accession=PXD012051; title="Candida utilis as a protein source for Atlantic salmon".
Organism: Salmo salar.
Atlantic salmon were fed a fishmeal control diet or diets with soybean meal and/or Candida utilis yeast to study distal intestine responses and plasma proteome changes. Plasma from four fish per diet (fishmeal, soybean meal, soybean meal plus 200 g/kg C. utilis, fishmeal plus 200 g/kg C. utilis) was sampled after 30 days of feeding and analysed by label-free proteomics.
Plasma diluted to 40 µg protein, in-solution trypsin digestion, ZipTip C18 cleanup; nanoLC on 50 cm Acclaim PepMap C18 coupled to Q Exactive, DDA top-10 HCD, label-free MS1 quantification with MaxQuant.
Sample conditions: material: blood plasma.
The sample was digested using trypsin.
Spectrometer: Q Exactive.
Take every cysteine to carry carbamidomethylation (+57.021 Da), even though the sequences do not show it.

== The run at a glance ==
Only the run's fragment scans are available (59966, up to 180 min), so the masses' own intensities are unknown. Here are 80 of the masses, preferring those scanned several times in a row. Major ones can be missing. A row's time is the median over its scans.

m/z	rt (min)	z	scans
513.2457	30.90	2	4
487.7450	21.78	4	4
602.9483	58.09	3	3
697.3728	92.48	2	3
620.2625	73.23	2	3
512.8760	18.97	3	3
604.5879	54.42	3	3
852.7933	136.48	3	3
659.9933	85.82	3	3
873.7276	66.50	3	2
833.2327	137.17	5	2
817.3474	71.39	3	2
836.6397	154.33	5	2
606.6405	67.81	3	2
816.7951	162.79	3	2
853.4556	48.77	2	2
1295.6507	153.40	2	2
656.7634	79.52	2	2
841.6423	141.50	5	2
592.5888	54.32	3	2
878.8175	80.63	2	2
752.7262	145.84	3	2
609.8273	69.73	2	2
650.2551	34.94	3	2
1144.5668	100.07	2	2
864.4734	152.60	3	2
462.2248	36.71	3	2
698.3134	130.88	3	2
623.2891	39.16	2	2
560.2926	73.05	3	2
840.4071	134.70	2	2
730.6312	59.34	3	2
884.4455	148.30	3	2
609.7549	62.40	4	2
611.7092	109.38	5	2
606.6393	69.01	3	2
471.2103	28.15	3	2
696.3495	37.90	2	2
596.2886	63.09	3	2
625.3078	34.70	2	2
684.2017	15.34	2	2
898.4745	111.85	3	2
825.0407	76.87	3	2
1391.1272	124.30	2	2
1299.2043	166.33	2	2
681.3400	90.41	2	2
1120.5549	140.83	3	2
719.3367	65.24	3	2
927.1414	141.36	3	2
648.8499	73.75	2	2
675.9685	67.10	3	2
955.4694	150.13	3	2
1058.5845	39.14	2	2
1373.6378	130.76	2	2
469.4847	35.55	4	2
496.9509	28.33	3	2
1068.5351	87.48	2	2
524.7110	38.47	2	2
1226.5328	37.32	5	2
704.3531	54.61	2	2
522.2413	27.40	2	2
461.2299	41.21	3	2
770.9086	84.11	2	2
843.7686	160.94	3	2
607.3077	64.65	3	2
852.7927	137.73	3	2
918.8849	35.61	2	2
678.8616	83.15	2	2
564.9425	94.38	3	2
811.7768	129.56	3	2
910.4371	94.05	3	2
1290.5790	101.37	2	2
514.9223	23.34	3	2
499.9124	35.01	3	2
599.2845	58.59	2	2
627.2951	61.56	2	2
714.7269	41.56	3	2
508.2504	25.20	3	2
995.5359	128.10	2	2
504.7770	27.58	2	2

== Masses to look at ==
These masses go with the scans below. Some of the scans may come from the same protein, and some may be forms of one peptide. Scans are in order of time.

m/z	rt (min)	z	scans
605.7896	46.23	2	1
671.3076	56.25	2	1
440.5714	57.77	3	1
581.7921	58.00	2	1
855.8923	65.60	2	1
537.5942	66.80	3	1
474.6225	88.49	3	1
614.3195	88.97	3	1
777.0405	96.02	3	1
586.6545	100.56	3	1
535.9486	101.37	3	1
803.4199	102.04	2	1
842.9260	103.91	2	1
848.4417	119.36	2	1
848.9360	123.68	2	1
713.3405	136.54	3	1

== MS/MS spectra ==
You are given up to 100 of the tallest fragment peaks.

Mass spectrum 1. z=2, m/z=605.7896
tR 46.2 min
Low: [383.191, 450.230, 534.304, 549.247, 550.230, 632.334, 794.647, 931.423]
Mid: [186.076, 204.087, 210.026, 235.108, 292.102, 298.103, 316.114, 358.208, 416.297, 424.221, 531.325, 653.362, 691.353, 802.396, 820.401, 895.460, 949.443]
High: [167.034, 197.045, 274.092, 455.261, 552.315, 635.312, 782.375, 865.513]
Top candidate: EGELFGQSTSR
Match confidence: very strong
From: Complement C4 (LOC106573398, A0ABM3EVL7)
Peak annotations:
b3-H2O: 298.10
b3: 316.11
y4: 450.23
y6: 635.31
y7: 782.38
y8: 895.46
b9-H2O: 931.42
b9: 949.44

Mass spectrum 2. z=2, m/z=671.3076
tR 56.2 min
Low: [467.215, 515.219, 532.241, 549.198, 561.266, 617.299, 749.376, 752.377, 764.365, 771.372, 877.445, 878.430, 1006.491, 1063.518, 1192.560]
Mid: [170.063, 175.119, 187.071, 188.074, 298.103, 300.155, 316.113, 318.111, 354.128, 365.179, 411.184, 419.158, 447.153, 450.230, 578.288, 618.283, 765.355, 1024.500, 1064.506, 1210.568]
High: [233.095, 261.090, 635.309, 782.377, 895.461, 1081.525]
Compared with scan 1, this peptide measures about 131.04 Da heavier. The peaks in common include that scan's y4, y6, y7 and y8. Moved by the same mass: that scan's b3 to 447.15 (b4 here).
Top candidate: MEGELFGQSTSR
Match confidence: very strong
From: Complement C4 (LOC106573398, A0ABM3EVL7)
Peak annotations:
y1: 175.12
internal EG: 187.07
a2: 233.10
b2: 261.09
internal EGE-H2O: 298.10
internal GEL: 300.16
internal EGE: 316.11
b3: 318.11
a4: 419.16
b4: 447.15
y4: 450.23
y5-NH3: 561.27
y5: 578.29
y6-H2O: 617.30
y6-NH3: 618.28
y6: 635.31
y7-H2O: 764.37
y7-NH3: 765.36
y7: 782.38
y8-H2O: 877.45
y8-NH3: 878.43
y8: 895.46
y9-H2O: 1006.49
y9: 1024.50
y10-H2O: 1063.52
y10-NH3: 1064.51
y10: 1081.53
y11-H2O: 1192.56
y11: 1210.57

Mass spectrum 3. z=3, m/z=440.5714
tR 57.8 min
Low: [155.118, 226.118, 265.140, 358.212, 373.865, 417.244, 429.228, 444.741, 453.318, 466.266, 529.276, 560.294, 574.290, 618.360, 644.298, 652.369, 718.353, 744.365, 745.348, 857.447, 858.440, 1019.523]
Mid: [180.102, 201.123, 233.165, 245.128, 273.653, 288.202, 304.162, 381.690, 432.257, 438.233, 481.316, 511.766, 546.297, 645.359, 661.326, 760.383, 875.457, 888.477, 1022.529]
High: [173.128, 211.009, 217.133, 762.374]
Top candidate: SLPFLTDNKER
Match confidence: very strong
From: Complement C4 (LOC106573398, A0ABM3EVL7)
Peak annotations:
a2: 173.13
b2: 201.12
internal PF-CO: 217.13
internal PF: 245.13
y4-NH3^2: 265.14
y4^2: 273.65
y2: 304.16
internal LPF: 358.21
y9^3: 373.87
y6^2: 381.69
y7-H2O^2: 429.23
y3: 432.26
y7^2: 438.23
y8^2: 511.77
y4-NH3: 529.28
y4: 546.30
y9^2: 560.29
internal PFLTD: 574.29
y5-NH3: 644.30
y5: 661.33
y6-H2O: 744.37
y6-NH3: 745.35
y6: 762.37
y7-H2O: 857.45
y7: 875.46
y8: 1022.53

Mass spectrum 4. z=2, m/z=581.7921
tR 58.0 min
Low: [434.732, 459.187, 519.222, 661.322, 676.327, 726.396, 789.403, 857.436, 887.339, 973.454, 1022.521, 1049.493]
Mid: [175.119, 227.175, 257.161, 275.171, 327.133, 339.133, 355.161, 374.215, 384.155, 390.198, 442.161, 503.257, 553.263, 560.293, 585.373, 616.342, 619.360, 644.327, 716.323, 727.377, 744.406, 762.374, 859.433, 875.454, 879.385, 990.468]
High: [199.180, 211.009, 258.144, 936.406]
Top candidate: LIGYYYDQK
Match confidence: very strong
From: Complement C4 (LOC106573398, A0ABM3EVL7)
Peak annotations:
a2: 199.18
b2: 227.18
y2-H2O: 257.16
y2-NH3: 258.14
y2: 275.17
internal YY: 327.13
internal GYY: 384.16
y3: 390.20
internal YYD: 442.16
y4: 553.26
y5: 716.32
y6: 879.39
y7: 936.41
y8: 1049.49

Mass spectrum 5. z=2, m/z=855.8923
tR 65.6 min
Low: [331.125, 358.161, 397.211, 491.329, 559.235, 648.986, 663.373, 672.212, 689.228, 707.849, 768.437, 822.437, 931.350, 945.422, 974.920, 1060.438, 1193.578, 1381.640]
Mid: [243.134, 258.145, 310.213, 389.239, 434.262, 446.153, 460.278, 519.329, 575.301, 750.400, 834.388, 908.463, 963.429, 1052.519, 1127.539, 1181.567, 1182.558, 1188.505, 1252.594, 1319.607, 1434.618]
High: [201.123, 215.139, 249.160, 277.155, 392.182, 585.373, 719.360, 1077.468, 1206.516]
Top candidate: LYDIENEDGSDAIEK
Match confidence: very strong
From: Complement C4 (LOC106573398, A0ABM3EVL7)
Peak annotations:
internal IE-CO: 215.14
internal IE: 243.13
a2: 249.16
y2-H2O: 258.15
b2: 277.16
internal GSDA: 331.13
internal DIE: 358.16
y3: 389.24
b3: 392.18
y4: 460.28
y5: 575.30
y7: 719.36
y8: 834.39
y9-H2O: 945.42
y9: 963.43
y10-NH3: 1060.44
y10: 1077.47
y11-H2O: 1188.51
y11: 1206.52
y12: 1319.61
y13: 1434.62

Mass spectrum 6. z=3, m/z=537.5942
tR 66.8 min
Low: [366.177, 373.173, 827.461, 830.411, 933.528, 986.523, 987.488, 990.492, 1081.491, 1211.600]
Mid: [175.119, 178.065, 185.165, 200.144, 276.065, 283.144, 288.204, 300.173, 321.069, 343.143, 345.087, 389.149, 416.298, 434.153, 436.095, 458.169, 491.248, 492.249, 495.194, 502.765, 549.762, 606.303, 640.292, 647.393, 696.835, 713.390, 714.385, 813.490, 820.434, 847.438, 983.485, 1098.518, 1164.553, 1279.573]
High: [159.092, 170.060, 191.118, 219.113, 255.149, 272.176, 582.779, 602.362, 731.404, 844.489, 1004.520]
Top candidate: AFLDCCIEGEKLR
Match confidence: very strong
From: Complement C4 (LOC106573398, A0ABM3EVL7)
Peak annotations:
y1: 175.12
a2: 191.12
b2: 219.11
internal DC: 276.07
y2: 288.20
internal CC: 321.07
internal LDC: 389.15
y3: 416.30
internal CCI: 434.15
internal DCC: 436.10
y8^2: 502.77
y9^2: 582.78
y5: 602.36
y10^2: 640.29
y11^2: 696.84
y6-H2O: 713.39
y6-NH3: 714.39
y6: 731.40
y7-NH3: 827.46
y7: 844.49
y8-NH3: 987.49
y8: 1004.52
y9: 1164.55
y10: 1279.57
Probable co-eluting peptide: WLVLDHNQITNEK (3+), giving b2 300.17, y4 491.25, y8 983.49, y9 1098.52, y10 1211.60

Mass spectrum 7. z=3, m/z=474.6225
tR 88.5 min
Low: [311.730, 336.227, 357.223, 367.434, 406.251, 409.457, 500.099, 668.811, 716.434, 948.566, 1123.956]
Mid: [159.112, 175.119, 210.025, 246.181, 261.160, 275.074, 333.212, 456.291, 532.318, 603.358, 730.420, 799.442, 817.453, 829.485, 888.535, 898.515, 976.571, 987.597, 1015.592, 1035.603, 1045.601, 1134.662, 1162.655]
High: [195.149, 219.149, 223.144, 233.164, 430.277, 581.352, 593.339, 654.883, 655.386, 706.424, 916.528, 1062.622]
Top candidate: IFVSLRLPYSVK
Match confidence: very strong
From: Complement C4 (LOC106573398, A0ABM3EVL7)
Peak annotations:
a2: 233.16
y2: 246.18
b2: 261.16
y3: 333.21
internal SLR: 357.22
internal VSLR: 456.29
y10^2: 581.35
y5: 593.34
y11^2: 654.88
y11^2 iso1: 655.39
y6: 706.42
b6: 716.43
y9-NH3: 1045.60
y9: 1062.62

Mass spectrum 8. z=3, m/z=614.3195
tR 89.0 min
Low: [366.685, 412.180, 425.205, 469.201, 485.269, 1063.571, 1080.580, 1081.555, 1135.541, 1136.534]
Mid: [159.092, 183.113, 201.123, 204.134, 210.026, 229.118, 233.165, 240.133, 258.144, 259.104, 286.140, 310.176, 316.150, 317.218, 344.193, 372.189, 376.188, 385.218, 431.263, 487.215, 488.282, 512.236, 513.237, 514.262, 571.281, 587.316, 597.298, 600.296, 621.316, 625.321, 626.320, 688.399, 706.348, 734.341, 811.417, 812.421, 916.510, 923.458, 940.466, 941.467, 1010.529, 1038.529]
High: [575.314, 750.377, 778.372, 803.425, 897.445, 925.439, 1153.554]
Top candidate: unassigned

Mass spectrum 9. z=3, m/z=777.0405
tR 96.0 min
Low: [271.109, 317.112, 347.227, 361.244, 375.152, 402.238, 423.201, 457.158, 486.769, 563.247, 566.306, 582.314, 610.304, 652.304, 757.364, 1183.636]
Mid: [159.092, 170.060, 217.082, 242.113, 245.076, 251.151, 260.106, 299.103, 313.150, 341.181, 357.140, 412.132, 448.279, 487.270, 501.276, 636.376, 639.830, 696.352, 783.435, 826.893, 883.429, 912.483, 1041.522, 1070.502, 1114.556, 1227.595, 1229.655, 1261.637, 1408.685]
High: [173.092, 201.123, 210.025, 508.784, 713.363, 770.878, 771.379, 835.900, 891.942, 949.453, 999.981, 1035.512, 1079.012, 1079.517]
Top candidate: TASATDIEDFFDTTNQQIRR
Match confidence: very strong
From: Complement C4 (LOC106573398, A0ABM3EVL7)
Peak annotations:
b2: 173.09
internal TD: 217.08
b3-H2O: 242.11
internal ED: 245.08
b4-H2O: 313.15
internal SATD: 375.15
y8^2: 508.78
y10^2: 639.83
y11^2: 713.36
y12^2: 770.88
y12^2 iso1: 771.38
y13-NH3^2: 826.89
y14-NH3^2: 883.43
y14^2: 891.94
y15^2: 949.45
y16^2: 999.98
y18-NH3^2: 1070.50
y18^2: 1079.01
y18^2 iso1: 1079.52
y9-NH3: 1114.56
y10-NH3: 1261.64
y11-NH3: 1408.69

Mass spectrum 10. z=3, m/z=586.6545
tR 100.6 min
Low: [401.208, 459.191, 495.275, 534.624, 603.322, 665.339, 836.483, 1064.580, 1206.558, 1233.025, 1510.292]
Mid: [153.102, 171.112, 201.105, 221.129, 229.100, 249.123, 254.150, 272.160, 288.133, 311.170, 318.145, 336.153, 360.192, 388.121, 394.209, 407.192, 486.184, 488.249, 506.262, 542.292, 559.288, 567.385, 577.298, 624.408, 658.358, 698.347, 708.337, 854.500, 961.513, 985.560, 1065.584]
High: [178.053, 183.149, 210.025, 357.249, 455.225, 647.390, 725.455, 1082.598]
Top candidate: AVTFSAVPMETGPIPIK
Match confidence: very strong
From: Complement C4 (LOC106573398, A0ABM3EVL7)
Peak annotations:
b2-H2O: 153.10
b2: 171.11
internal PM-CO: 201.11
internal TF-CO: 221.13
internal PM: 229.10
internal TF: 249.12
b3-H2O: 254.15
b3: 272.16
internal TFS-H2O: 318.15
internal TFS: 336.15
y3: 357.25
internal TFSA: 407.19
internal PMET: 459.19
b5-H2O: 488.25
b5: 506.26
b6-H2O: 559.29
y5: 567.39
b6: 577.30
y6: 624.41
b7-H2O: 658.36
y7: 725.46
y8-H2O: 836.48
y8: 854.50
y10-H2O: 1064.58
y10-H2O iso1: 1065.58
y10: 1082.60

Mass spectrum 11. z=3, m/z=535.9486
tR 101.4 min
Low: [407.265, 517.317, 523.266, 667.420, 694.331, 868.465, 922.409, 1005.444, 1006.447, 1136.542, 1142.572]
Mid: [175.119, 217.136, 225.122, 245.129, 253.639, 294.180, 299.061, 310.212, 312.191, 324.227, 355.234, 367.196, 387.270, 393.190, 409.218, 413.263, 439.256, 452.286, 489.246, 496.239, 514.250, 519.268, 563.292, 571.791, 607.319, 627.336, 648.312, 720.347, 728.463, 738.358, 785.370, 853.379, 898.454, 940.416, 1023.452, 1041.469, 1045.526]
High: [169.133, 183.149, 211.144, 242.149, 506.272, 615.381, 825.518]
Top candidate: IQLPITSDMTPSFR
Match confidence: very strong
From: Complement C4 (LOC106573398, A0ABM3EVL7)
Peak annotations:
y1: 175.12
b2-NH3: 225.12
b2: 242.15
y4-NH3^2: 245.13
y4^2: 253.64
internal PIT-H2O: 294.18
internal PIT: 312.19
internal LPI: 324.23
b3: 355.23
y3: 409.22
b4: 452.29
y4-NH3: 489.25
y4: 506.27
internal PITSD: 514.25
y5: 607.32
y6-H2O: 720.35
y6: 738.36
y7: 853.38
y8-H2O: 922.41
y8: 940.42
y9-H2O: 1023.45
y9: 1041.47
y10-H2O: 1136.54
Probable co-eluting peptide: GFFDPFLHENVMR (3+), giving y4 519.27, y5 648.31, y6 785.37, y7 898.45, y8 1045.53, y9 1142.57

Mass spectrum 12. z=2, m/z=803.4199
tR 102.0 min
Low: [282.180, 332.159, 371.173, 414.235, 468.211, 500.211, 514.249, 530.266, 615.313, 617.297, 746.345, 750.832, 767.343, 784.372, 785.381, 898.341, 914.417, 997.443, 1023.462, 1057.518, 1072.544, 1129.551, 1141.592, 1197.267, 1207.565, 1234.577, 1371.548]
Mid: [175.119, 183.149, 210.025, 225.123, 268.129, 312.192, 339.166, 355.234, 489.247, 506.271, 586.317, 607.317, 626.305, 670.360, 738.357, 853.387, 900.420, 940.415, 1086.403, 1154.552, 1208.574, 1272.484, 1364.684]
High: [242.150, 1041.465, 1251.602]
The same neutral mass as scan 11, at another charge. Recurring here: that scan's b3, y1, y4, y5, y6, y7, y8 and y9.
Top candidate: IQLPITSDMTPSFR
Match confidence: very strong
From: Complement C4 (LOC106573398, A0ABM3EVL7)
Peak annotations:
y1: 175.12
b2-NH3: 225.12
b2: 242.15
internal PIT: 312.19
internal PSF: 332.16
b3: 355.23
y4-NH3: 489.25
y4: 506.27
internal PITSD: 514.25
y5: 607.32
y11-H2O^2: 617.30
y11^2: 626.31
y6: 738.36
y7: 853.39
y8: 940.42
y9-H2O: 1023.46
y9: 1041.47
y10: 1154.55
y11-NH3: 1234.58
y11: 1251.60
y12: 1364.68

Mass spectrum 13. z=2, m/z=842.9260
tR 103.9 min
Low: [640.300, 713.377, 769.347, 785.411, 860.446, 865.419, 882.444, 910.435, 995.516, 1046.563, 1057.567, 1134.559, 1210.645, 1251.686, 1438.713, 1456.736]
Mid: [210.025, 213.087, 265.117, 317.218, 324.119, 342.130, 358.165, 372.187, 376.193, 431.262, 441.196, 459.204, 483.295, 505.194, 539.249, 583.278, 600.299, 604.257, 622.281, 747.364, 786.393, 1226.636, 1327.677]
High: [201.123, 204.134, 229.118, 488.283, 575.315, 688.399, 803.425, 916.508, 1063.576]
Top candidate: unknown

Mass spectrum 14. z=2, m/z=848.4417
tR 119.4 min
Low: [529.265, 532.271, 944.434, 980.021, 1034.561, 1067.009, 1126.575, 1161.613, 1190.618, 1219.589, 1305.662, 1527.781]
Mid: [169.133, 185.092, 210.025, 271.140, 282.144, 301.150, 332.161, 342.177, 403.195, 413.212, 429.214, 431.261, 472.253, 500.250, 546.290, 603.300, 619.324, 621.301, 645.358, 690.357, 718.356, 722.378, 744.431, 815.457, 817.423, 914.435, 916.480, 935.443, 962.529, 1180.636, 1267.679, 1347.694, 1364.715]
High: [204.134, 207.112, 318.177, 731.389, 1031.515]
Top candidate: SFPPSFAFAVVDINGK
Match confidence: very strong
From: Complement C4 (LOC106573398, A0ABM3EVL7)
Peak annotations:
internal PS: 185.09
y2: 204.13
a2: 207.11
internal PPS: 282.14
y3-NH3: 301.15
y3: 318.18
b3: 332.16
internal PSFA: 403.20
b4: 429.21
y4: 431.26
internal PPSFA: 500.25
y5-NH3: 529.27
y5: 546.29
internal PSFAFA: 621.30
y6: 645.36
y14-H2O^2: 722.38
y14^2: 731.39
y7: 744.43
y8: 815.46
y9: 962.53
y11: 1180.64
y12: 1267.68
y13-NH3: 1347.69
y13: 1364.72

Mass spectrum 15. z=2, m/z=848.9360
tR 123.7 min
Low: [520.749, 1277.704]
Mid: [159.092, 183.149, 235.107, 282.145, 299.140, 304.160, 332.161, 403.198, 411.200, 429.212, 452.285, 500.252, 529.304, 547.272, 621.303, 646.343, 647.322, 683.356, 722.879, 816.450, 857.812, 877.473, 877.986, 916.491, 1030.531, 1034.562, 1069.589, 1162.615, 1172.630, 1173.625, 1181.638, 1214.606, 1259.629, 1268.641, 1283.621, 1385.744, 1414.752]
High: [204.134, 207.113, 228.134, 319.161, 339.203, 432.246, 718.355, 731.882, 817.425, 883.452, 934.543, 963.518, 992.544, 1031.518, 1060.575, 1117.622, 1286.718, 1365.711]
Relative to scan 14, the neutral mass is about 0.99 Da heavier. Recurring here: scan 14's b3, b4 and y2. Shifted by that mass: that scan's y3 to 319.16, y4 to 432.25, y5 to 547.27, y6 to 646.34, y8 to 816.45.
Top candidate: SFPPSFAFAVVDIN[Deamidated]GK
Match confidence: very strong
From: Complement C4 (LOC106573398, A0ABM3EVL7)
Peak annotations:
y2: 204.13
a2: 207.11
b2: 235.11
internal PPS: 282.15
y3: 319.16
b3: 332.16
internal PSFA: 403.20
b4-H2O: 411.20
b4: 429.21
y4: 432.25
internal PPSFA: 500.25
y5: 547.27
internal PSFAFA: 621.30
y6: 646.34
internal PPSFAF: 647.32
y13^2: 683.36
y14-H2O^2: 722.88
y14^2: 731.88
y8: 816.45
y9: 963.52
y10: 1034.56
y11: 1181.64
y12: 1268.64
y13: 1365.71

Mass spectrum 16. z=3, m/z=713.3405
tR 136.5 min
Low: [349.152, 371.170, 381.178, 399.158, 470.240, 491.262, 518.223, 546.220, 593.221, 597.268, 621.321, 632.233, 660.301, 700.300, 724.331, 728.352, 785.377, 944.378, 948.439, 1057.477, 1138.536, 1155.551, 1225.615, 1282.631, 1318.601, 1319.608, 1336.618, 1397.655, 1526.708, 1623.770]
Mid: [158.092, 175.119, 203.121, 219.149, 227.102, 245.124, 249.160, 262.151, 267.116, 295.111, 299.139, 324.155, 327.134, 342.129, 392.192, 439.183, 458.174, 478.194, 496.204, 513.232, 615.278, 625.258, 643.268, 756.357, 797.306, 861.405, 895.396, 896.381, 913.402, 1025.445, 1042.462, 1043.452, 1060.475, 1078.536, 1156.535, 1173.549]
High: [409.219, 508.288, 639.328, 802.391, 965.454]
Top candidate: VFNGPPEDGFIYYMVFSR
Match confidence: very strong
From: Complement C4 (LOC106573398, A0ABM3EVL7)
Peak annotations:
y1-NH3: 158.09
y1: 175.12
a2: 219.15
internal PE: 227.10
y2-NH3: 245.12
y2: 262.15
internal YM-CO: 267.12
internal YM: 295.11
internal YY-CO: 299.14
internal PPE: 324.16
internal YY: 327.13
internal PED: 342.13
internal GPPE: 381.18
y3-NH3: 392.19
y3: 409.22
internal PPED: 439.18
internal YYM: 458.17
y4-NH3: 491.26
internal PPEDG: 496.20
y4: 508.29
internal PEDGF: 546.22
y5-H2O: 621.32
y5: 639.33
internal PPEDGF: 643.27
b7-NH3: 724.33
y6: 802.39
b9-H2O: 895.40
b9-NH3: 896.38
b9: 913.40
y7: 965.45
b10-H2O: 1042.46
b10-NH3: 1043.45
b10: 1060.48
y8: 1078.54
b11-H2O: 1155.55
b11-NH3: 1156.54
b11: 1173.55
y9: 1225.62
y10: 1282.63
b12-H2O: 1318.60
b12-NH3: 1319.61
b12: 1336.62
y11: 1397.66
y12: 1526.71

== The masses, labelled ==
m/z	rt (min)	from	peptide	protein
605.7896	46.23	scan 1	EGELFGQSTSR	Complement C4 (A0ABM3EVL7)
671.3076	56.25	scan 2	MEGELFGQSTSR	Complement C4 (A0ABM3EVL7)
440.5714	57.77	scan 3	SLPFLTDNKER	Complement C4 (A0ABM3EVL7)
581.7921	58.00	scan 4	LIGYYYDQK	Complement C4 (A0ABM3EVL7)
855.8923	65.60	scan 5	LYDIENEDGSDAIEK	Complement C4 (A0ABM3EVL7)
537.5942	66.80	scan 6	AFLDCCIEGEKLR	Complement C4 (A0ABM3EVL7)
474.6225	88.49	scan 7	IFVSLRLPYSVK	Complement C4 (A0ABM3EVL7)
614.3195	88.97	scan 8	unknown	-
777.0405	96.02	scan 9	TASATDIEDFFDTTNQQIRR	Complement C4 (A0ABM3EVL7)
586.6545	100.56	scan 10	AVTFSAVPMETGPIPIK	Complement C4 (A0ABM3EVL7)
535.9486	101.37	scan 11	IQLPITSDMTPSFR	Complement C4 (A0ABM3EVL7)
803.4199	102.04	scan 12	IQLPITSDMTPSFR	Complement C4 (A0ABM3EVL7)
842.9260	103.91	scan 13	unknown	-
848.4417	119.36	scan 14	SFPPSFAFAVVDINGK	Complement C4 (A0ABM3EVL7)
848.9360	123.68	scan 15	SFPPSFAFAVVDIN[Deamidated]GK	Complement C4 (A0ABM3EVL7)
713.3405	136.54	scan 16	VFNGPPEDGFIYYMVFSR	Complement C4 (A0ABM3EVL7)

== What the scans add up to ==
- Scans 1, 2, 3, 4, 5, 6, 7, 9, 10, 11, 12, 14, 15 and 16: 12 peptides of Complement C4 (LOC106573398, A0ABM3EVL7). These scans cover residues 478-495, 512-534, 715-727, 742-777, 818-829, 883-899, 902-916, 970-981 and 1153-1163 of its 1724 residues.